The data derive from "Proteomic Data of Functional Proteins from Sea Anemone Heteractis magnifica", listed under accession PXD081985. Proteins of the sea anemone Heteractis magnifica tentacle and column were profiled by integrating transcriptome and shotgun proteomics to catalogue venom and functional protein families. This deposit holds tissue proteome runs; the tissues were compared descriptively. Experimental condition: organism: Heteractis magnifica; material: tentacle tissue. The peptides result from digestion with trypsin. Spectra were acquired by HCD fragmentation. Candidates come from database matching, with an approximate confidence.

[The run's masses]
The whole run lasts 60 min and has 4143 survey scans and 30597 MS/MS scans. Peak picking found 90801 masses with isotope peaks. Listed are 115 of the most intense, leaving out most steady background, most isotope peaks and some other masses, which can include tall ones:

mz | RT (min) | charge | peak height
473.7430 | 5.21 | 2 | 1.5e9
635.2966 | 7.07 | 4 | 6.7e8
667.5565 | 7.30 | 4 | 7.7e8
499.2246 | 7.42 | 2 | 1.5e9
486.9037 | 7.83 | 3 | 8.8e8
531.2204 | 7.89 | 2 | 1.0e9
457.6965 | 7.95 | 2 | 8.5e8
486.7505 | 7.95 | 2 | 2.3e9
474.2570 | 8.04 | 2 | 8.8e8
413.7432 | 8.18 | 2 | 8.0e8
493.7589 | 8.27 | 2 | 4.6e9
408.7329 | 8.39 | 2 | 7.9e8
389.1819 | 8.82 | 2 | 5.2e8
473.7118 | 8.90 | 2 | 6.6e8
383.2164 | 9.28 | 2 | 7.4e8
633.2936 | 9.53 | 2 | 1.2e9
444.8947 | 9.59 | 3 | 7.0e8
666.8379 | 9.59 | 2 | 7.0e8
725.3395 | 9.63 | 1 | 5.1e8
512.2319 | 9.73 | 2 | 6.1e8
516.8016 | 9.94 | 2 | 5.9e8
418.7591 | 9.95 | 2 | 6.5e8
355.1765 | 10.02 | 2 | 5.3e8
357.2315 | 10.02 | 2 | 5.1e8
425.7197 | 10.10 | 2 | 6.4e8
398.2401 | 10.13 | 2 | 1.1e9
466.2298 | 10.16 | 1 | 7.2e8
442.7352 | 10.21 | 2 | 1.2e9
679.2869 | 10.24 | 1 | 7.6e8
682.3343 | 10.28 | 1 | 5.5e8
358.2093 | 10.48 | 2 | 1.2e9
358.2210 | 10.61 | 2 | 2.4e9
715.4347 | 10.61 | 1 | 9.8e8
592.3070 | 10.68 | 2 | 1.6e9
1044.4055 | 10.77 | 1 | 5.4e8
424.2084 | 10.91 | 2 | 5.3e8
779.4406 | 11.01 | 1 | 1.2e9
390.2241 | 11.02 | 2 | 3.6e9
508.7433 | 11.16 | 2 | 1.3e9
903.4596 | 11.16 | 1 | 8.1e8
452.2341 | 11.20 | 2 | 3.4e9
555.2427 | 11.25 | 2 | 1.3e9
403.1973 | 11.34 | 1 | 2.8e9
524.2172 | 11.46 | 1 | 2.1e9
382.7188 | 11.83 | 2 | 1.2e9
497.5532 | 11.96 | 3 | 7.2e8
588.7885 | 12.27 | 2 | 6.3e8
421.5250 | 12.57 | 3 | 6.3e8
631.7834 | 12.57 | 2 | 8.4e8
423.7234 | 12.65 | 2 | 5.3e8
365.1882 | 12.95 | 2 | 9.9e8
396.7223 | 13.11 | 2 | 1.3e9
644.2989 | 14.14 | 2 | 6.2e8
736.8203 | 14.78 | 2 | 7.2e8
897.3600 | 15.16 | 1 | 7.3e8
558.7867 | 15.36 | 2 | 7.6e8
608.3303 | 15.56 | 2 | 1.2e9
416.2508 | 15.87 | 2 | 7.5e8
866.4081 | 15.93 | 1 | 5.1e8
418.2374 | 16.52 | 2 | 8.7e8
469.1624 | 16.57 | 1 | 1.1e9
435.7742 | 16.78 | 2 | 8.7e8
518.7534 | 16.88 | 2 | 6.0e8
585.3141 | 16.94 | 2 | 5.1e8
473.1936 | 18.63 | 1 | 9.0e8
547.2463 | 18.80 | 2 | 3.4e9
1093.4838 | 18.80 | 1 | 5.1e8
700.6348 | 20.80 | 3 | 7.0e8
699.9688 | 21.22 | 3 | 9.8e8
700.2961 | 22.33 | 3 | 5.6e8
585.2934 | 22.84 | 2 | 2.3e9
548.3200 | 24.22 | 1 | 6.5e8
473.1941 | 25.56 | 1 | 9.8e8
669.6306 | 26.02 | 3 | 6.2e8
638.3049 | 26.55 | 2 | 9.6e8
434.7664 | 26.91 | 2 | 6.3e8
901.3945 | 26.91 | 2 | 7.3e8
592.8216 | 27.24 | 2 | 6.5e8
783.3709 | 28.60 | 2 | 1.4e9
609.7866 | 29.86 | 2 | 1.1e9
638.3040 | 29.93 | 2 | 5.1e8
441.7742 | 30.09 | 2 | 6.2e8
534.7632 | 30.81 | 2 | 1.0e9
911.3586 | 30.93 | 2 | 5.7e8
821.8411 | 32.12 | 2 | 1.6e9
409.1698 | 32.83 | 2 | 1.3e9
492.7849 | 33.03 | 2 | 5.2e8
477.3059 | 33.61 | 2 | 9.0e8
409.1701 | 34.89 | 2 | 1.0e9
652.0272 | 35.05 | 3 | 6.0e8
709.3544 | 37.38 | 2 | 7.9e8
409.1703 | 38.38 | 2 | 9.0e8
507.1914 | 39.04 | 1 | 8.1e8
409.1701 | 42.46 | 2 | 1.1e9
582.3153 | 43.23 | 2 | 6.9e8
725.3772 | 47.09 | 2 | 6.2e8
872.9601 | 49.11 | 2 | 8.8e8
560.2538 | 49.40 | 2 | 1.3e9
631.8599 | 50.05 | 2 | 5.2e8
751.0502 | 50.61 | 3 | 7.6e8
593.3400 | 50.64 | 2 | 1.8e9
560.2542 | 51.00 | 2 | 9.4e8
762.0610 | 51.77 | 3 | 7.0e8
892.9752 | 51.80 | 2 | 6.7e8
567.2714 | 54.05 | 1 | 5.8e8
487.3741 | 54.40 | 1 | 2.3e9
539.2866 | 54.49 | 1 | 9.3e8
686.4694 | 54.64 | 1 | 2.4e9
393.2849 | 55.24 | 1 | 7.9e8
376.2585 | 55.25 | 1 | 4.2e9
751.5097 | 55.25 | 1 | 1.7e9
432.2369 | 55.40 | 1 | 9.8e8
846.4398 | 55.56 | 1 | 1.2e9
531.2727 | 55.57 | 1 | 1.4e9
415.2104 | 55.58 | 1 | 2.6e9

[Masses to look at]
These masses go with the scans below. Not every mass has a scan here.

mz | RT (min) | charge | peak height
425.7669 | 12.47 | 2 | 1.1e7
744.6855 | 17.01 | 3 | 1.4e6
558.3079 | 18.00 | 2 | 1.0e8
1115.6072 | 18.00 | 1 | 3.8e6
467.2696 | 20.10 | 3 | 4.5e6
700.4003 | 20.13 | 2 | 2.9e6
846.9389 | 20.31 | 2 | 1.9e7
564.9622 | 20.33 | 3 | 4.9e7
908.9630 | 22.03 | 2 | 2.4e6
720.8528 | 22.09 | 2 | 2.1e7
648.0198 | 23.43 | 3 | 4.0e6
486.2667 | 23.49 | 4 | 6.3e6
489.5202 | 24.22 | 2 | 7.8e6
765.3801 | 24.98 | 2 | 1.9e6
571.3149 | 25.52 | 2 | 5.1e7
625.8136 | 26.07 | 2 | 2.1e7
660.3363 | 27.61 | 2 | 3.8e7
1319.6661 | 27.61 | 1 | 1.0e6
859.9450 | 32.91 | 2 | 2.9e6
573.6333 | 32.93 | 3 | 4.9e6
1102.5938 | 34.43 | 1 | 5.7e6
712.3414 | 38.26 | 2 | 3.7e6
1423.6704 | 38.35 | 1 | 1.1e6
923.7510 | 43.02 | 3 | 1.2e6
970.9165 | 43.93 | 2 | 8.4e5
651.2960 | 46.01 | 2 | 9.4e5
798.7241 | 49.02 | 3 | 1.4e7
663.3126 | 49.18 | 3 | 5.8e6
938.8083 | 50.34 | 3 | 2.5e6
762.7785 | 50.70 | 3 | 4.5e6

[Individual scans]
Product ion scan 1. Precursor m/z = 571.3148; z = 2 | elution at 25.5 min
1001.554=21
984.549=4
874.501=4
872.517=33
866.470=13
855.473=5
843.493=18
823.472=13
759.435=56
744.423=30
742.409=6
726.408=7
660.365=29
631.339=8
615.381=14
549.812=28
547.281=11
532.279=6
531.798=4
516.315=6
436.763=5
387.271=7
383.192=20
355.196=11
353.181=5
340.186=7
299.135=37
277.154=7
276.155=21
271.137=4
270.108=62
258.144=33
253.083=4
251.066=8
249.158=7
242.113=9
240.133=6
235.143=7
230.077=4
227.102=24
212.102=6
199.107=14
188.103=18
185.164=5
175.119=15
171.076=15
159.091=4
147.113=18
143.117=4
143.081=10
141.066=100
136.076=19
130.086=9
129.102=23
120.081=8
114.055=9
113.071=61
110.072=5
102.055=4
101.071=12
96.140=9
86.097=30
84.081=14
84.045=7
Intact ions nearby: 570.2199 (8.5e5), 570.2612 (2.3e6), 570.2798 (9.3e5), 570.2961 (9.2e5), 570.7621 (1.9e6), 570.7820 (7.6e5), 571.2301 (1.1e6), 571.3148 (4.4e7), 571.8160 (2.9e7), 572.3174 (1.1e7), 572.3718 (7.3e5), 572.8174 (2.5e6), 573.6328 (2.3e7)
Fragment assignments:
175.119	y1 +R
387.271	y3 +LV
516.315	y4 +E
615.381	y5 +V
843.493	y7 +ID
114.055	b1 +(+26)-S
171.076	b2 +G
299.135	b3 +Q
143.081	a2
271.137	a3
84.045	immonium E-H2O
86.097	immonium L/I
101.071	immonium Q
102.055	immonium E
Best hit: (+26)-SGQIDVELVR
Conf.: 70%
Could also be: something else (30%)

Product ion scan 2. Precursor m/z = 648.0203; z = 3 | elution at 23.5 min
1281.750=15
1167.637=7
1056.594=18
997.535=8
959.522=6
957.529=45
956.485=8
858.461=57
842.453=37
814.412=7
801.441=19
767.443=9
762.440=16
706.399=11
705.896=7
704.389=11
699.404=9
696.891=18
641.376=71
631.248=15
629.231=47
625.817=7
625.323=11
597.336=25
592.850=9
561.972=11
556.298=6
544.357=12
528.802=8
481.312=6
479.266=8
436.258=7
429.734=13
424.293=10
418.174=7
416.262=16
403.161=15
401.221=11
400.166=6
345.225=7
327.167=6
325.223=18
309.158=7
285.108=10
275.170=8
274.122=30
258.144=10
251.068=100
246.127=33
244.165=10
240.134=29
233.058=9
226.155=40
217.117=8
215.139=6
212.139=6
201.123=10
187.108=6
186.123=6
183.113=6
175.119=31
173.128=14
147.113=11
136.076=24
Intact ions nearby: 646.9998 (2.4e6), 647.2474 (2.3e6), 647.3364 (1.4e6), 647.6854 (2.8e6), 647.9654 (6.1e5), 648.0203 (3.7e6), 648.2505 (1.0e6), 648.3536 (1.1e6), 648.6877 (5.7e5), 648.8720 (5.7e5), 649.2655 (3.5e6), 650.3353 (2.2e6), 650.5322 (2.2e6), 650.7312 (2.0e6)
Fragment assignments:
175.119	y1 +R
345.225	y3 +GI
416.262	y4 +A
544.357	y5 +K
704.389	y6 +C(cam)
801.441	y7 +P
401.221	y7^2
858.461	y8 +G
429.734	y8^2
957.529	y9 +V
479.266	y9^2
1056.594	y10 +V
528.802	y10^2
592.850	y11^2 +K
1281.750	y12 +P
641.376	y12^2
705.896	y13^2 +E
762.440	y14^2 +L
842.453	y15^2 +C(cam)
561.972	y15^3
258.144	b3 +GSI
418.174	b4 +C(cam)
696.891	y13-H2O^2
240.134	b3-H2O
400.166	b4-H2O
173.128	internal-SI-CO
183.113	internal-SI-H2O
201.123	internal-SI
226.155	internal-PK
246.127	internal-IC(cam)-CO
274.122	internal-IC(cam)
325.223	internal-PKV
424.293	internal-PKVV
481.312	internal-PKVVG
706.399	y13^2 iso1
Best hit: GSIC(cam)LEPKVVGPC(cam)KAGIR with an M+1 precursor
Conf.: 99%

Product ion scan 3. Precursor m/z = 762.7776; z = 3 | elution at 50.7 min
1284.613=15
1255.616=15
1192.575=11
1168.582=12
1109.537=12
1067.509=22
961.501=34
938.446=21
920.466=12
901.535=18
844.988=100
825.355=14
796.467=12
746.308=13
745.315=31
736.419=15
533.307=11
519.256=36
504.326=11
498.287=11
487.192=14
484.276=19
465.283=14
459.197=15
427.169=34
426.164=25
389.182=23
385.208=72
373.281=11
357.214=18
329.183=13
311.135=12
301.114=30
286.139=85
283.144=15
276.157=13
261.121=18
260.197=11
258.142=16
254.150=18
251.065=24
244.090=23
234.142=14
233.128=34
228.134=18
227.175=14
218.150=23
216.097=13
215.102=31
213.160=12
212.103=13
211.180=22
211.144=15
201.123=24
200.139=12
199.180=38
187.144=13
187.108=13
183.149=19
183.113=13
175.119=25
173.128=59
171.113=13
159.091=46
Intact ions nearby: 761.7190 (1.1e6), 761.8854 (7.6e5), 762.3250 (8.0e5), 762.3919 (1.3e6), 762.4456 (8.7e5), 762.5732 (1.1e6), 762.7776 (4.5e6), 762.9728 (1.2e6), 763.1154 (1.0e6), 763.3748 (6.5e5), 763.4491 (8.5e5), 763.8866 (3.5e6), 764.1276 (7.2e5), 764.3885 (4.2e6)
Fragment assignments:
218.150	y2 +AK
796.467	y16^2
844.988	y17^2 +P
901.535	y18^2 +I
215.102	b2 +VD
286.139	b3 +A
385.208	b4 +V
484.276	b5 +V
200.139	y2-H2O
201.123	y2-NH3
329.183	y3-H2O
187.108	a2
258.142	a3
357.214	a4
Best hit: VDAVVIPPLPARPIVTASAAEAK with an M+1 precursor
Conf.: 90%

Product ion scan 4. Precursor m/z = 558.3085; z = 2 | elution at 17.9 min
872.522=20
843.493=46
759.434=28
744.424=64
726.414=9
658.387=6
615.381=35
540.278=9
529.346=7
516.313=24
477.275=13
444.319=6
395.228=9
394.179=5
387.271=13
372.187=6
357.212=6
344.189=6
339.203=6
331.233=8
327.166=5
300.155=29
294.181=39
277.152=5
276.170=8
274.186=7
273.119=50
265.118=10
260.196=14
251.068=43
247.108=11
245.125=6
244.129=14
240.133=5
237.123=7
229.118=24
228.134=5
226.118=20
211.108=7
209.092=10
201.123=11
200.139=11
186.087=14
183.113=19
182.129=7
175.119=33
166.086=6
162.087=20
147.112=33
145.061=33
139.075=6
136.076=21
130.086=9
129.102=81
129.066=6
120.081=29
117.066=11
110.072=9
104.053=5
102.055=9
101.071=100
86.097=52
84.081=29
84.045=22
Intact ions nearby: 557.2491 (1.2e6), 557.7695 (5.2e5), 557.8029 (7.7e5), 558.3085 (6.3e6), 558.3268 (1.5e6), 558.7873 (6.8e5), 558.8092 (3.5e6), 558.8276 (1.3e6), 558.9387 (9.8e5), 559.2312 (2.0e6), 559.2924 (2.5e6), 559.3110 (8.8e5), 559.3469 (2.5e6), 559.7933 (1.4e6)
Fragment assignments:
175.119	y1 +R
274.186	y2 +V
387.271	y3 +L
516.313	y4 +E
615.381	y5 +V
843.493	y7 +ID
145.061	b2 +SG
273.119	b3 +Q
477.275	y8-H2O^2
117.066	a2
245.125	a3
84.045	immonium E-H2O
86.097	immonium L/I
101.071	immonium Q
102.055	immonium E
Best hit: SGQIDVELVR
Conf.: 99%

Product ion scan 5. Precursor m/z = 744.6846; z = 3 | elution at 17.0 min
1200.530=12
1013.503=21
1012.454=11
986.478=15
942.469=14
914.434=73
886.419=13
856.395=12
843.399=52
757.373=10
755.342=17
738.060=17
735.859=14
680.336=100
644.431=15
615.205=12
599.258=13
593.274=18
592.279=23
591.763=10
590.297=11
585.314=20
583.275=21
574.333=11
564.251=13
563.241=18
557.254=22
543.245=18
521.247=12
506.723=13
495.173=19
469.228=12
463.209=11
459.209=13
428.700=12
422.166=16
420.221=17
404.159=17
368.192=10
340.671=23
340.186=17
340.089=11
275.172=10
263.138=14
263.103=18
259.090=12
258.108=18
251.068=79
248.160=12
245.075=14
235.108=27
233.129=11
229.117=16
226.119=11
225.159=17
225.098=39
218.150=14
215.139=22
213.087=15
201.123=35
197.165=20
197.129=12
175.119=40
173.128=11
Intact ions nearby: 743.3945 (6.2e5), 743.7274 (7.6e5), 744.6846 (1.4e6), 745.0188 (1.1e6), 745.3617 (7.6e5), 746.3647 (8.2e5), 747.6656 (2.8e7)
Fragment assignments:
175.119	y1 +R
420.221	y4 +SSA
680.336	y6 +PY
340.671	y6^2
843.399	y7 +Y
914.434	y8 +A
1013.503	y9 +V
225.098	b2 +SH
521.247	b5 +PAQ
592.279	b6 +A
755.342	b7 +Y
856.395	b8 +T
428.700	b8^2
463.209	b9-H2O^2
1012.454	b10-H2O
506.723	b10-H2O^2
1200.530	b12-H2O
368.192	internal-PAQA
Best hit: SHPAQAYTSSSTVAYPYSSAR with an M+1 precursor
Conf.: 99%

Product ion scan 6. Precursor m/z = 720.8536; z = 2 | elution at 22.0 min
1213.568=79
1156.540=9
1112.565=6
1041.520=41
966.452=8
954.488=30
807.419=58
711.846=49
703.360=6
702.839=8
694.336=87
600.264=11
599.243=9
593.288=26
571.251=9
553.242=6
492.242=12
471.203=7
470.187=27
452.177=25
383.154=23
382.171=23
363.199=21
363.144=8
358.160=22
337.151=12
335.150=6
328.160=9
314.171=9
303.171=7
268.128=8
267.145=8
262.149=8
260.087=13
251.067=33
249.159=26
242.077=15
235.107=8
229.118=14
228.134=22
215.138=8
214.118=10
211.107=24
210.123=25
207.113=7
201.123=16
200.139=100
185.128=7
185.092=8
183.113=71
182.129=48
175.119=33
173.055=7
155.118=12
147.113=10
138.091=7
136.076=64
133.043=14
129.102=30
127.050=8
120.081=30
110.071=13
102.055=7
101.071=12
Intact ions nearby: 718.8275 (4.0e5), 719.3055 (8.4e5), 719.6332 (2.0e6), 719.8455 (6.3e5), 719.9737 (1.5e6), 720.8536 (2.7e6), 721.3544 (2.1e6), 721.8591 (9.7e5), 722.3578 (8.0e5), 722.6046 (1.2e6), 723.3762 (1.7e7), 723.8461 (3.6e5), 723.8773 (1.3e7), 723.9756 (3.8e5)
Fragment assignments:
175.119	y1 +R
262.149	y2 +S
363.199	y3 +T
492.242	y4 +E
593.288	y5 +T
694.336	y6 +T
807.419	y7 +I
954.488	y8 +F
1041.520	y9 +S
1156.540	y10 +D
1213.568	y11 +G
228.134	b2 +QV
210.123	b2-H2O
211.107	b2-NH3
267.145	b3-H2O
268.128	b3-NH3
382.171	b4-H2O
383.154	b4-NH3
470.187	b5-NH3
101.071	a1
200.139	a2
711.846	parent-H2O^2
173.055	internal-GD
207.113	internal-SF-CO
215.138	internal-IT
235.107	internal-SF
242.077	internal-GDS-H2O
260.087	internal-GDS
102.055	immonium E
120.081	immonium F
Best hit: QVGDSFITTETSR
Conf.: 99%

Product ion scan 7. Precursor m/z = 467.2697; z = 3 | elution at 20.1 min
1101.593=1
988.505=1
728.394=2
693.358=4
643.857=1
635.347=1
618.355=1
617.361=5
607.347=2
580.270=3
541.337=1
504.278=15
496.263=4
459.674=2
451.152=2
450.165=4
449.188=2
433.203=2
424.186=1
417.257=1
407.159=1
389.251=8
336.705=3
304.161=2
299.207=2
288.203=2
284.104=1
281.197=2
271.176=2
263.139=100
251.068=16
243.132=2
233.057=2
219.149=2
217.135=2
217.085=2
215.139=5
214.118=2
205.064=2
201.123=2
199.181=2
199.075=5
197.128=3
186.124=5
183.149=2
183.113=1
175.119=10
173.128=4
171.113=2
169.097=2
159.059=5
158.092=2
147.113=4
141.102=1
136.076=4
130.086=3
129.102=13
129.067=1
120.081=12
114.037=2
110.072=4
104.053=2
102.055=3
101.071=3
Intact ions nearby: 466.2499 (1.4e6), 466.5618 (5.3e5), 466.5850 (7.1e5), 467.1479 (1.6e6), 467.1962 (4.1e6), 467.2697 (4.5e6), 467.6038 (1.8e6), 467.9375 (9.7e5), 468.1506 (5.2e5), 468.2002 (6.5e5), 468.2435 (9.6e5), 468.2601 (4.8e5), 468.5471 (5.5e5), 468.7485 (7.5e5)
Fragment assignments:
175.119	y1 +R
288.203	y2 +L
389.251	y3 +T
504.278	y4 +D
617.361	y5 +I
988.505	y8 +ENQ
1101.593	y9 +L
643.857	y11^2 +GK
171.113	b2 +IG
299.207	b3 +K
541.337	b5 +LE
158.092	y1-NH3
186.124	y3-H2O^2
728.394	y6-NH3
635.347	y11-NH3^2
281.197	b3-H2O
141.102	b3-H2O^2
101.071	immonium Q
102.055	immonium E
Best hit: IGKLENQIDTLR
Conf.: 99%

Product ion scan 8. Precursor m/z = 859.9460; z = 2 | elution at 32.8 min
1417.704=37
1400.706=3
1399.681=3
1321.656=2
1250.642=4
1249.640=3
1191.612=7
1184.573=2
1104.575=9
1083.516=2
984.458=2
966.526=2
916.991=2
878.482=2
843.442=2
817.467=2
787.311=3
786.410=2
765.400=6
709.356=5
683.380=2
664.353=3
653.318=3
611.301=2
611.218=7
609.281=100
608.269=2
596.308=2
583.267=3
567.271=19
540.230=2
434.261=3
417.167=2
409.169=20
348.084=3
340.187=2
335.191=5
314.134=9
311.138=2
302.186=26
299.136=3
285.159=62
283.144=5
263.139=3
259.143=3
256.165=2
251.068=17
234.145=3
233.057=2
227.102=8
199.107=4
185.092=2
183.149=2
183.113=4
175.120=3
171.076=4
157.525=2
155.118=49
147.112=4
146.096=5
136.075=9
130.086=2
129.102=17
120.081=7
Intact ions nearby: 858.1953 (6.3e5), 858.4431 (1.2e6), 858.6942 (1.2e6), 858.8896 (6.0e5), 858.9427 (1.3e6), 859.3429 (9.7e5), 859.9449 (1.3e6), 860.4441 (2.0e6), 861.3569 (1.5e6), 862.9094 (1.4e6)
Fragment assignments: no ion series assigned
Best hit: no peptide assigned

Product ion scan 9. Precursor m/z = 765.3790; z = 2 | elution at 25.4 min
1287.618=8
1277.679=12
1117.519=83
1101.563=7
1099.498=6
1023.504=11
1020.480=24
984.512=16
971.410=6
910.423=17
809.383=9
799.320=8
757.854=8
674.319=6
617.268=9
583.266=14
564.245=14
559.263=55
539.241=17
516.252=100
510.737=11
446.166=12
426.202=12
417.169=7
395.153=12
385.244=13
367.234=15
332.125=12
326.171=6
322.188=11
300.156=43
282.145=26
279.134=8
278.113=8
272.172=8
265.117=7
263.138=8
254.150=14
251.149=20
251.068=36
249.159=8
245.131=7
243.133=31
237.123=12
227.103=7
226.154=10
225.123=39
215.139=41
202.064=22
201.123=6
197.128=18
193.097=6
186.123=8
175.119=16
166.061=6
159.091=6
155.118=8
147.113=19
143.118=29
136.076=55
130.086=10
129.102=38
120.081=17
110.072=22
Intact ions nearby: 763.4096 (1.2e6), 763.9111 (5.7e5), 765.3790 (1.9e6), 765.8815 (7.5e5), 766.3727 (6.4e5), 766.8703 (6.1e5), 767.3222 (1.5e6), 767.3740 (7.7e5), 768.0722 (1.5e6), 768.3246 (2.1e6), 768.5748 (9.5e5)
Fragment assignments:
147.113	y1 +K
510.737	y9^2
1117.519	y10 +P
559.263	y10^2
1287.618	y12 +GI
243.133	b2 +EI
300.156	b3 +G
129.102	y1-H2O
130.086	y1-NH3
201.123	y2-NH3
1099.498	y10-H2O
225.123	b2-H2O
282.145	b3-H2O
215.139	a2
Best hit: EIGIPPEQSMETAK
Conf.: 90%

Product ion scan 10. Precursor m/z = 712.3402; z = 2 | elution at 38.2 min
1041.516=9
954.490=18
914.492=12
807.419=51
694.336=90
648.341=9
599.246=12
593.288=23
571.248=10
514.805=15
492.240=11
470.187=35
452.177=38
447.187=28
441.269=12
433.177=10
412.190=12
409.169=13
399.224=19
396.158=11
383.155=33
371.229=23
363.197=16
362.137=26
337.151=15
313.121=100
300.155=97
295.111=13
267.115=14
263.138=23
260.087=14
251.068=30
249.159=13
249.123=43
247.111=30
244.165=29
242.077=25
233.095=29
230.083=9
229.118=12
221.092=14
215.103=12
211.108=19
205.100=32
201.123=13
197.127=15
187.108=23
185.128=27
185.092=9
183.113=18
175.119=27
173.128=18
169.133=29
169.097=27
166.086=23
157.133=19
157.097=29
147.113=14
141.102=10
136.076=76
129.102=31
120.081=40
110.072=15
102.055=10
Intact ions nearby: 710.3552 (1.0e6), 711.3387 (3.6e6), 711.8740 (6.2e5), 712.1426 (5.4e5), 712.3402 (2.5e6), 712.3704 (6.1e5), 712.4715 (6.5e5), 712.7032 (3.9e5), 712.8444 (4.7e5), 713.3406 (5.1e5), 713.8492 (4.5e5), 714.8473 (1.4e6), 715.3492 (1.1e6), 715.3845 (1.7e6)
Compared with scan 6, the neutral mass is about 17.03 Da lighter. The peaks in common include that scan's y1, y3, y4, y5, y6, y7, y8 and y9. Shifted by that mass: scan 6's b2 to 211.108.
Fragment assignments:
175.119	y1 +R
363.197	y3 +TS
492.240	y4 +E
593.288	y5 +T
694.336	y6 +T
807.419	y7 +I
954.490	y8 +F
1041.516	y9 +S
211.108	b2 +(pyro)-QV
383.155	b4 +GD
470.187	b5 +S
452.177	b5-H2O
599.246	b6-H2O
183.113	a2
242.077	internal-GDS-H2O
260.087	internal-GDS
102.055	immonium E
120.081	immonium F
Best hit: (pyro)-QVGDSFITTETSR
Conf.: 99%

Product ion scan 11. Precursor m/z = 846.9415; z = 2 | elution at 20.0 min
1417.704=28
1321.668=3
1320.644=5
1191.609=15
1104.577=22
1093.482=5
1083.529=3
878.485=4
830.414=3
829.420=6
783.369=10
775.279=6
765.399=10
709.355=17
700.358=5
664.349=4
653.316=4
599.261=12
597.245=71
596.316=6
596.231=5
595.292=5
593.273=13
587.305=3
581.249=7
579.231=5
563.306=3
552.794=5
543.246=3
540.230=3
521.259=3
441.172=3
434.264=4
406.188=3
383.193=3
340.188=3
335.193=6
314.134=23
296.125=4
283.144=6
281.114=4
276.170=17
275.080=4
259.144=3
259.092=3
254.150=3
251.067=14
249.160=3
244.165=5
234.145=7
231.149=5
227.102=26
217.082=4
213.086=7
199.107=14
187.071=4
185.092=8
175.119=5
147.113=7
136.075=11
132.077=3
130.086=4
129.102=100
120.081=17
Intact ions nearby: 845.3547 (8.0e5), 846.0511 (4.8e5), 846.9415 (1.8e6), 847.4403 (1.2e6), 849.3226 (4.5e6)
Fragment assignments:
147.113	y1 +K
234.145	y2 +S
335.193	y3 +T
434.264	y4 +V
563.306	y5 +E
664.349	y6 +T
765.399	y7 +T
878.485	y8 +I
1104.577	y10 +PE
552.794	y10^2
1191.609	y11 +S
1320.644	y12 +E
1417.704	y13 +P
709.355	y13^2
276.170	b2 +FK
129.102	y1-H2O
130.086	y1-NH3
587.305	y11-H2O^2
700.358	y13-H2O^2
259.144	b2-NH3
296.125	internal-PES-H2O
314.134	internal-PES
340.188	internal-PEI
540.230	internal-PESPE
653.316	internal-PESPEI
120.081	immonium F
Best hit: FKPESPEITTEVTSK
Conf.: 99%

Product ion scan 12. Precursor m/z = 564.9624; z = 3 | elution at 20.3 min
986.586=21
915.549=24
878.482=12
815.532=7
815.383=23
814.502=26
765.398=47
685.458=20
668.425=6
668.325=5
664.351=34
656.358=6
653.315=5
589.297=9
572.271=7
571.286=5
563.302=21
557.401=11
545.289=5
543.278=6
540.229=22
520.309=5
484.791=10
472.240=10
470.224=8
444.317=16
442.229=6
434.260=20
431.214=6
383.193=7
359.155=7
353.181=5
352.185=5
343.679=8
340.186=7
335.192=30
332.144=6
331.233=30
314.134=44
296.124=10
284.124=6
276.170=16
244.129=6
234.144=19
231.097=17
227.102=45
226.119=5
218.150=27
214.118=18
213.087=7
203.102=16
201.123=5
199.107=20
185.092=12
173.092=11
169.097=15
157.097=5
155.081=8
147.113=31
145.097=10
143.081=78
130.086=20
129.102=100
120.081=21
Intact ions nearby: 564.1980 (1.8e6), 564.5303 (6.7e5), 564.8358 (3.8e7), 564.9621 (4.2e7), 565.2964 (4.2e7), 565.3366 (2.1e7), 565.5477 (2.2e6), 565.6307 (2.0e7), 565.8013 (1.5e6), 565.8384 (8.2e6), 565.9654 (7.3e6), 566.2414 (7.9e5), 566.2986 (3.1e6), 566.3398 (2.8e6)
The same neutral mass as scan 11, at another charge and at about the same time. The peaks in common include scan 11's y1, y2, y3, y4, y5, y6, y7 and y8.
Fragment assignments:
147.113	y1 +K
234.144	y2 +S
335.192	y3 +T
434.260	y4 +V
563.302	y5 +E
664.351	y6 +T
765.398	y7 +T
878.482	y8 +I
276.170	b2 +FK
589.297	b5 +PES
343.679	b6^2 +P
129.102	y1-H2O
130.086	y1-NH3
545.289	y5-H2O
571.286	b5-H2O
572.271	b5-NH3
296.124	internal-PES-H2O
314.134	internal-PES
332.144	internal-TTE
340.186	internal-PEI
431.214	internal-TTEV
442.229	internal-KPES
540.229	internal-PESPE
653.315	internal-PESPEI
120.081	immonium F
Best hit: FKPESPEITTEVTSK
Conf.: 99%

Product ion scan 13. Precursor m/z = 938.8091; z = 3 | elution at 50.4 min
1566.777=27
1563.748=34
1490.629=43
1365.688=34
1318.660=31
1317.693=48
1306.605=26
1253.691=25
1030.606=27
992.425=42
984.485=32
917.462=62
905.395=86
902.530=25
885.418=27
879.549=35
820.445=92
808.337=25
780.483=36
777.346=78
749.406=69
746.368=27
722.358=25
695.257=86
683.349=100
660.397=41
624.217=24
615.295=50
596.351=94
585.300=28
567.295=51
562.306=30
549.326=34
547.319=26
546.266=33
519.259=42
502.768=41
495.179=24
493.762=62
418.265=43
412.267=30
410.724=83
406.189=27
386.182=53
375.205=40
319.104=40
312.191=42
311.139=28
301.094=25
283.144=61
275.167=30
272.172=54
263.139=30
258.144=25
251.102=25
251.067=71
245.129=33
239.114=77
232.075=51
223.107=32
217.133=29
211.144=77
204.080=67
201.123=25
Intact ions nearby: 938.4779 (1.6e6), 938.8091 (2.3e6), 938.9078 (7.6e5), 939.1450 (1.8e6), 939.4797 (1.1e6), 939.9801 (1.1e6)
Fragment assignments:
418.265	y4
660.397	y6 +LE
902.530	y8 +EI
1317.693	y12
1563.748	y14 +DM
412.267	b4
549.326	b5 +H
275.167	b5^2
749.406	b7 +AE
375.205	b7^2
820.445	b8 +A
410.724	b8^2
502.768	b10^2 +PS
1365.688	b13 +FVD
683.349	b13^2
201.123	y4-NH3^2
493.762	b10-H2O^2
567.295	b11-H2O^2
Best hit: RAAIHAEAPSFVDMGTEQEILETGIK with an M+1 precursor
Conf.: 90%

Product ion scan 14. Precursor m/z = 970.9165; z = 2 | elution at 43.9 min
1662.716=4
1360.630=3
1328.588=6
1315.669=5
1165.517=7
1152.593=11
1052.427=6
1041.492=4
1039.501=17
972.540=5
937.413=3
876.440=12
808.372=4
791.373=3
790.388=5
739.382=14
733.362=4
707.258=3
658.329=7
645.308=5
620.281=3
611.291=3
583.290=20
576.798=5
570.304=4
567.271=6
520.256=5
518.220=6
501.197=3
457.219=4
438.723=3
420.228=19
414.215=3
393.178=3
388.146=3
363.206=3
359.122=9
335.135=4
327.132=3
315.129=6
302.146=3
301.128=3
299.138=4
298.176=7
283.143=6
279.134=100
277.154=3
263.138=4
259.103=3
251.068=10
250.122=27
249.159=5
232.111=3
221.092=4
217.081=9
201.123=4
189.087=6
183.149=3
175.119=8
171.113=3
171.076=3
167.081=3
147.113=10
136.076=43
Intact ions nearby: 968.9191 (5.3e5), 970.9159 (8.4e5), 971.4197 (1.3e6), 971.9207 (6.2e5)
Fragment assignments:
279.134	y2 +PY
393.178	y3 +N
645.308	b6
808.372	b7 +Y
937.413	b8 +E
1052.427	b9 +D
1165.517	b10 +L
1328.588	b11 +Y
1662.716	b14 +YGN
315.129	internal-ADQ
335.135	internal-YGN
136.076	immonium Y
Best hit: KADQAMYEDLYYGNPY
Conf.: 90%

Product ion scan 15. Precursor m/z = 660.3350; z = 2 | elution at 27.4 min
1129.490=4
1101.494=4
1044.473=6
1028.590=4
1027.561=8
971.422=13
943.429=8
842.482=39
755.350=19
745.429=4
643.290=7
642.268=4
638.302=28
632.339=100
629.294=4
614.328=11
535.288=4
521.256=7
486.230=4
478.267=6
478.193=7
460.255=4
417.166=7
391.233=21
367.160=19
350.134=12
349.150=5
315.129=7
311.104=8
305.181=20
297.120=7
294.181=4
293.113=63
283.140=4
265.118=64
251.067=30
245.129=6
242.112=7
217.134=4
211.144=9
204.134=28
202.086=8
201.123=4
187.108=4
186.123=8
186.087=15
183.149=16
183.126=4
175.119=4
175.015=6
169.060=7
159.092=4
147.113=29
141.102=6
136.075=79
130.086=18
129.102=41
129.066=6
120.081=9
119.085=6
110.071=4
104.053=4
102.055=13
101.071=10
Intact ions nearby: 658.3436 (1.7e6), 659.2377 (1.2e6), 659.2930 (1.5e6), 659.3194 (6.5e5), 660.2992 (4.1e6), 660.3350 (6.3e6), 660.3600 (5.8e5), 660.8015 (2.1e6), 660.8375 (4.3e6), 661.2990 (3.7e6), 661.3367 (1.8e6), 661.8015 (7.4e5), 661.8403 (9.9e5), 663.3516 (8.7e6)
Fragment assignments:
147.113	y1 +K
294.181	y2 +F
391.233	y3 +P
478.267	y4 +S
535.288	y5 +G
632.339	y6 +P
745.429	y7 +I
842.482	y8 +P
1027.561	y10 +GQ
293.113	b2 +YE
350.134	b3 +G
478.193	b4 +Q
129.102	y1-H2O
130.086	y1-NH3
460.255	y4-H2O
614.328	y6-H2O
265.118	a2
183.149	internal-PI-CO
186.087	internal-GQ
211.144	internal-PI
217.134	internal-PF-CO
242.112	internal-PGS
245.129	internal-PF
283.140	internal-GQP
297.120	internal-EGQ-H2O
315.129	internal-EGQ
101.071	immonium Q
102.055	immonium E
120.081	immonium F
136.075	immonium Y
Best hit: YEGQPIPGSPFK
Conf.: 99%

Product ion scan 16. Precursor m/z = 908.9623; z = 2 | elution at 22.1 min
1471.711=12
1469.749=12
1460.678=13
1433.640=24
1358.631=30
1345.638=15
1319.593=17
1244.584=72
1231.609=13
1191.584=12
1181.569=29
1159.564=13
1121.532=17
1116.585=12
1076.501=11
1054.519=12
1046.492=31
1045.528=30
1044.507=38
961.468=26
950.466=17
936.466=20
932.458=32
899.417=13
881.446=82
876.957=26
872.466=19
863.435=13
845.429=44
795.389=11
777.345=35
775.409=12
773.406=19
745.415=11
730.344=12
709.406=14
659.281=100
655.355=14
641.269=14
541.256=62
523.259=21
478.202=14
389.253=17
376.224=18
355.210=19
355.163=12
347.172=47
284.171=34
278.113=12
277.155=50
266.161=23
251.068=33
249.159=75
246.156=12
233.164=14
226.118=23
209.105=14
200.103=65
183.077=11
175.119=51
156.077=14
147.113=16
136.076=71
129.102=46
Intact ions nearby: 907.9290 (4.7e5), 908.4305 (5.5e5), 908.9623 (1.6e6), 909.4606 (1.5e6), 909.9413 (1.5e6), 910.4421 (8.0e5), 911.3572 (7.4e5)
Fragment assignments:
175.119	y1 +R
246.156	y2 +A
1046.492	y9
1159.564	y10 +L
1345.638	y11 +W
1460.678	y12 +D
Best hit: LNKDWLSQAQEQEAR with an M+1 precursor
Conf.: 70%
Could also be: something else (30%)

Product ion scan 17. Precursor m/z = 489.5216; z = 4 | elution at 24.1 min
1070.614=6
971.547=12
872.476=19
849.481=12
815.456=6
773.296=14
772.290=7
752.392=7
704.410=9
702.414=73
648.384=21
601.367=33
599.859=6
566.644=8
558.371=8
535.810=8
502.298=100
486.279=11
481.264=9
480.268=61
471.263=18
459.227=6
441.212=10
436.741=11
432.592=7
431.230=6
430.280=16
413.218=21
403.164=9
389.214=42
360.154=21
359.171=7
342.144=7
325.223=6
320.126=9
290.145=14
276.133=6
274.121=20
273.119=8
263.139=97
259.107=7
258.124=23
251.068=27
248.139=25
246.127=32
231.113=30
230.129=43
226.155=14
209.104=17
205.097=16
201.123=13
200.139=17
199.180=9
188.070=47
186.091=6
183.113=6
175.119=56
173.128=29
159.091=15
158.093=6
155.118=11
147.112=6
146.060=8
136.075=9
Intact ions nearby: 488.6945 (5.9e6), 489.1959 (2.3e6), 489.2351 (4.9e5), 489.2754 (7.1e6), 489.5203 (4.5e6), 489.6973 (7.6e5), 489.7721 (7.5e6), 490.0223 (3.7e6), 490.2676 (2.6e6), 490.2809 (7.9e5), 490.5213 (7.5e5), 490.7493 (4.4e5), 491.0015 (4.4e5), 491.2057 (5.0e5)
Fragment assignments:
175.119	y1 +R
558.371	y5
815.456	y7 +PC(cam)
872.476	y8 +G
436.741	y8^2
971.547	y9 +V
486.279	y9^2
1070.614	y10 +V
535.810	y10^2
599.859	y11^2 +K
648.384	y12^2 +P
432.592	y12^3
566.644	y15^3 +C(cam)LE
158.093	y1-NH3
Best hit: GSIC(cam)LEPKVVGPC(cam)K(me)AGIR
Conf.: 35%
Could also be: something else (65%)

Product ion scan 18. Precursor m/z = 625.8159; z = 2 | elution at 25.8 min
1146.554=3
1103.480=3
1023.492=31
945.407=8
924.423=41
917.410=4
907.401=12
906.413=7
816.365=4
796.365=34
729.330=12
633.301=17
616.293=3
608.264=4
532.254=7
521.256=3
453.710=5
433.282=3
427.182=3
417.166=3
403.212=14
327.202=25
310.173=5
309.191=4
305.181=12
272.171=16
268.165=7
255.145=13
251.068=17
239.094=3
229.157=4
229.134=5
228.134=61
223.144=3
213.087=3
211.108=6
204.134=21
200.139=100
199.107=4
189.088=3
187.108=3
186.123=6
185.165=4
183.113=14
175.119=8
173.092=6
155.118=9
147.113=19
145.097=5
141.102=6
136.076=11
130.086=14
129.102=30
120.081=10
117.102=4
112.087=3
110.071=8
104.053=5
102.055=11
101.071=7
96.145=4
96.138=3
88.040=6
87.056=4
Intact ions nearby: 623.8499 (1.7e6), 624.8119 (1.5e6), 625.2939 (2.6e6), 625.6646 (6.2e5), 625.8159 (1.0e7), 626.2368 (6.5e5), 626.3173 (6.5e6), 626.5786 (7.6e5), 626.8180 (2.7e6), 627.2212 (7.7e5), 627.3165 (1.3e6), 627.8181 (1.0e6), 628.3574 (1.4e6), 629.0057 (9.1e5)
Fragment assignments:
175.119	y1 +R
272.171	y2 +P
403.212	y3 +M
532.254	y4 +E
633.301	y5 +T
796.365	y6 +Y
924.423	y7 +Q
1023.492	y8 +V
228.134	b2 +NL
327.202	b3 +V
255.145	y2-NH3
906.413	y7-H2O
907.401	y7-NH3
453.710	y7-H2O^2
211.108	b2-NH3
309.191	b3-H2O
310.173	b3-NH3
87.056	a1
200.139	a2
101.071	immonium Q
102.055	immonium E
104.053	immonium M
112.087	immonium R-NH3
136.076	immonium Y
Best hit: NLVQYTEMPR
Conf.: 99%

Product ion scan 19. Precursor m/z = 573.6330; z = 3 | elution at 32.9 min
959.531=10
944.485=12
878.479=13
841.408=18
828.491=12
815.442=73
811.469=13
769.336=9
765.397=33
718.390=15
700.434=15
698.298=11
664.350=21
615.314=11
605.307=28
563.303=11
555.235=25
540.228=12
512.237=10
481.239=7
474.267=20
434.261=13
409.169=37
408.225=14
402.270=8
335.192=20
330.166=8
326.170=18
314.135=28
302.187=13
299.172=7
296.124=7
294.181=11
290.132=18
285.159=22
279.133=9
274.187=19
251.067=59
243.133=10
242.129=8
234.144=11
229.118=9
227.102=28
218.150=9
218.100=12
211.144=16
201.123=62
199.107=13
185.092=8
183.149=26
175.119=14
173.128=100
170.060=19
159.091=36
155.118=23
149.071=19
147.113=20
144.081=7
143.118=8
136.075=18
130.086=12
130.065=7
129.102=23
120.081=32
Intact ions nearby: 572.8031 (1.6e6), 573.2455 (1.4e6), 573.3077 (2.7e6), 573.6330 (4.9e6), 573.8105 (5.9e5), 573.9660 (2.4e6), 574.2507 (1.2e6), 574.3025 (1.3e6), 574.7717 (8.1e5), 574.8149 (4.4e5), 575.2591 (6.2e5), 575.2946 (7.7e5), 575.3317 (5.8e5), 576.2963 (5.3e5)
Compared with scan 11, this peptide measures about 26.01 Da heavier. Recurring here: scan 11's y1, y2, y3, y4, y5, y6, y7 and y8. Shifted by that mass: scan 11's b2 to 302.187.
Fragment assignments:
147.113	y1 +K
234.144	y2 +S
335.192	y3 +T
434.261	y4 +V
563.303	y5 +E
664.350	y6 +T
765.397	y7 +T
878.479	y8 +I
302.187	b2 +(+26)-FK
615.314	b5 +PES
841.408	b7 +PE
129.102	y1-H2O
130.086	y1-NH3
285.159	b2-NH3
296.124	internal-PES-H2O
314.135	internal-PES
330.166	internal-TEV
540.228	internal-PESPE
120.081	immonium F
Best hit: (+26)-FKPESPEITTEVTSK
Conf.: 85%
Could also be: something else (15%)

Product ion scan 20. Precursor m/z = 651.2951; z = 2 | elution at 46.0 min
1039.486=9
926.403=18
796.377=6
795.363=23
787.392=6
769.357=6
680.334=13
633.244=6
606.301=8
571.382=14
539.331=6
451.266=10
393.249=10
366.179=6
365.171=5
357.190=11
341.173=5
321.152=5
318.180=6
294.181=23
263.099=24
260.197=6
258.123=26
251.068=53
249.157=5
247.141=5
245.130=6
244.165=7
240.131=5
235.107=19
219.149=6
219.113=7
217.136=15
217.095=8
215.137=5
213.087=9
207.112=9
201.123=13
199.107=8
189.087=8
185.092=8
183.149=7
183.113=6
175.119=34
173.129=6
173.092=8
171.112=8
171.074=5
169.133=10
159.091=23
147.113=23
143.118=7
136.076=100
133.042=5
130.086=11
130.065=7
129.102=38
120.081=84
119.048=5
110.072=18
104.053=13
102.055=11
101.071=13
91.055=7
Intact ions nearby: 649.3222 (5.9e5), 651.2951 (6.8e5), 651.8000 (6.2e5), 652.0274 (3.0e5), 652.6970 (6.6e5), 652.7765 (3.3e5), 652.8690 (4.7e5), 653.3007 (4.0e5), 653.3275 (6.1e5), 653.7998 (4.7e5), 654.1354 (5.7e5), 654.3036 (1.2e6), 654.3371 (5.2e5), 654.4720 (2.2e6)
Fragment assignments:
175.119	y1 +R
451.266	y3 +LY
680.334	y5 +ND
795.363	y6 +D
926.403	y7 +M
1039.486	y8 +L
263.099	b2 +FD
321.152	y2-NH3
235.107	a2
104.053	immonium M
120.081	immonium F
136.076	immonium Y
Best hit: FDLMDNDLYR
Conf.: 99%

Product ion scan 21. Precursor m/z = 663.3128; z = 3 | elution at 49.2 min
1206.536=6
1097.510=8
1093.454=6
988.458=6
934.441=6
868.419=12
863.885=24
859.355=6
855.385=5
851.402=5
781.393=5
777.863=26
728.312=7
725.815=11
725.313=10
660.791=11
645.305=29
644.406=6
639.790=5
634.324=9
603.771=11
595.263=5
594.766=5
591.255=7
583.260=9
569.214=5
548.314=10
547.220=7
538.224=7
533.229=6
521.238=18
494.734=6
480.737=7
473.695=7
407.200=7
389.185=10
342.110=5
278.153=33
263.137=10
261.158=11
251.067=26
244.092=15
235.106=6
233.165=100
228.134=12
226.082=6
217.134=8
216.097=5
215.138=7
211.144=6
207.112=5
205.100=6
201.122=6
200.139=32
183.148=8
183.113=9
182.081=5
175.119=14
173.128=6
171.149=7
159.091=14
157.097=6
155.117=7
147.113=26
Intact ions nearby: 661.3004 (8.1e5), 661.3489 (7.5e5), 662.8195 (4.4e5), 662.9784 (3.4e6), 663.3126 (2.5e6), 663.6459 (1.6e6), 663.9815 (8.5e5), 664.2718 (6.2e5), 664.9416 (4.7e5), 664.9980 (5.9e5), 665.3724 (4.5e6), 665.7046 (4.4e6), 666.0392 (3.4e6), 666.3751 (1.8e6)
Fragment assignments:
147.113	y1 +K
278.153	y2 +M
407.200	y3 +E
521.238	y4 +N
634.324	y5 +I
781.393	y6 +F
868.419	y7 +S
777.863	y12^2
863.885	y14^2 +GD
261.158	b2 +FI
851.402	b7
988.458	b8 +H
494.734	b8^2
1206.536	b10 +MS
603.771	b10^2
855.385	b14^2
389.185	y3-H2O
594.766	b10-H2O^2
595.263	b10-NH3^2
233.165	a2
200.139	internal-IN-CO
207.112	internal-SF-CO
216.097	internal-NE-CO
226.082	internal-NE-H2O
228.134	internal-IN
235.106	internal-SF
244.092	internal-NE
Best hit: FIGDFRDHMSFINEMK with an M+1 precursor
Conf.: 99%

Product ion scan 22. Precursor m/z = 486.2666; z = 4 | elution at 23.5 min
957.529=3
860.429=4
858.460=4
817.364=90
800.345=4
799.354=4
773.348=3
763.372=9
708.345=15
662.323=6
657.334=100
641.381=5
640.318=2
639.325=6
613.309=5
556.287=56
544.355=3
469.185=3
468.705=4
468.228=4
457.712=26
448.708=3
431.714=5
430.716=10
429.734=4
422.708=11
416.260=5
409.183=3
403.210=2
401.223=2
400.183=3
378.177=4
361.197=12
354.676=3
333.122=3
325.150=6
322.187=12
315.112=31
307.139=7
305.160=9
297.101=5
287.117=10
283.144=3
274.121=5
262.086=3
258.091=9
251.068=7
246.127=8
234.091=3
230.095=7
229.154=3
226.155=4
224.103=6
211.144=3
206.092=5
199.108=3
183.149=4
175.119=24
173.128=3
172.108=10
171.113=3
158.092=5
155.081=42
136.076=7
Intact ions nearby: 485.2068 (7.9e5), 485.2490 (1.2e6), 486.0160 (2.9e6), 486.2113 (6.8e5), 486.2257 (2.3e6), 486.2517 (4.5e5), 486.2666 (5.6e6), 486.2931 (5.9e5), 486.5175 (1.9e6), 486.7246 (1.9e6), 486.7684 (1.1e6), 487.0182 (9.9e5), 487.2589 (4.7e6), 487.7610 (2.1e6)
Fragment assignments:
175.119	y1 +R
416.260	y4 +AGI
544.355	y5 +K
401.223	y7^2 +PC(cam)
858.460	y8 +G
429.734	y8^2
957.529	y9 +V
641.381	y12^2 +PKV
158.092	y1-NH3
Best hit: GSIC(cam)LEPKVVGPC(cam)KAGIR with an M+1 precursor
Conf.: 90%

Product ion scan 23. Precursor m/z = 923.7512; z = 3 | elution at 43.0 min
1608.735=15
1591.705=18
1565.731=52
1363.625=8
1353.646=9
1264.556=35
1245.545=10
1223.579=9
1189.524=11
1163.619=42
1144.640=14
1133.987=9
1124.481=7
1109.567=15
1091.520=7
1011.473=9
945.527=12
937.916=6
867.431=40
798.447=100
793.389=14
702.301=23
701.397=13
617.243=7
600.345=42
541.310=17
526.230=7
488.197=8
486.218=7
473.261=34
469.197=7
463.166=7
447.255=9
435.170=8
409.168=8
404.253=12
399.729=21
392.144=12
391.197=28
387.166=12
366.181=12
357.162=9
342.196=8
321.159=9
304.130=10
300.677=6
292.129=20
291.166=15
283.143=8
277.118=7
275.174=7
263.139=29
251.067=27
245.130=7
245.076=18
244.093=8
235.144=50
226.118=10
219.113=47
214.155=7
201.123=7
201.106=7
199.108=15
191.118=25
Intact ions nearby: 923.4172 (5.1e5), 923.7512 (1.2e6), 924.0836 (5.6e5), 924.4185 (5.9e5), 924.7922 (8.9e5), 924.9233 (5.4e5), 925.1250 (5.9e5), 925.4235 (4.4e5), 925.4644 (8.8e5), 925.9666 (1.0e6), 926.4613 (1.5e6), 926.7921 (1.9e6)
Fragment assignments: no ion series assigned
Best hit: unknown

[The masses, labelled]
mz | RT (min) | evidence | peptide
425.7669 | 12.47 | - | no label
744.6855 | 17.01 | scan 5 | SHPAQAYTSSSTVAYPYSSAR with an M+1 precursor
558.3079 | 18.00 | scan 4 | SGQIDVELVR
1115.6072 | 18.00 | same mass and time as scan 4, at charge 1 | SGQIDVELVR
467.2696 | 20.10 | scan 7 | IGKLENQIDTLR
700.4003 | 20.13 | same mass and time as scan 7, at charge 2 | IGKLENQIDTLR
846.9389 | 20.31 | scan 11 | FKPESPEITTEVTSK
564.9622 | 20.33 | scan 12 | FKPESPEITTEVTSK
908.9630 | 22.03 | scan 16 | LNKDWLSQAQEQEAR with an M+1 precursor (uncertain)
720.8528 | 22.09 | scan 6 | QVGDSFITTETSR
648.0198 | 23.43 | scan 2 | GSIC(cam)LEPKVVGPC(cam)KAGIR with an M+1 precursor
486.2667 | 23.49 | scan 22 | GSIC(cam)LEPKVVGPC(cam)KAGIR with an M+1 precursor
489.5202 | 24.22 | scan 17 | GSIC(cam)LEPKVVGPC(cam)K(me)AGIR (only a guess)
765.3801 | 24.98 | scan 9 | EIGIPPEQSMETAK
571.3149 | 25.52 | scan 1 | (+26)-SGQIDVELVR (uncertain)
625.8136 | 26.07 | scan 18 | NLVQYTEMPR
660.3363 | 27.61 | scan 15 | YEGQPIPGSPFK
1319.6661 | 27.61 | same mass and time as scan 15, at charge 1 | YEGQPIPGSPFK
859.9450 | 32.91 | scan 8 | no label
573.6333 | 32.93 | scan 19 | (+26)-FKPESPEITTEVTSK
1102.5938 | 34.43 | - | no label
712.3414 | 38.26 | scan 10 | (pyro)-QVGDSFITTETSR
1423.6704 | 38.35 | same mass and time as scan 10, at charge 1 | (pyro)-QVGDSFITTETSR
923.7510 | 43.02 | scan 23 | no label
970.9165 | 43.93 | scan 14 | KADQAMYEDLYYGNPY
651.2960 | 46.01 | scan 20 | FDLMDNDLYR
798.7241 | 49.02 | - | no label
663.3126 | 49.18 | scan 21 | FIGDFRDHMSFINEMK with an M+1 precursor
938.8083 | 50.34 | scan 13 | RAAIHAEAPSFVDMGTEQEILETGIK with an M+1 precursor
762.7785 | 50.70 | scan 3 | VDAVVIPPLPARPIVTASAAEAK with an M+1 precursor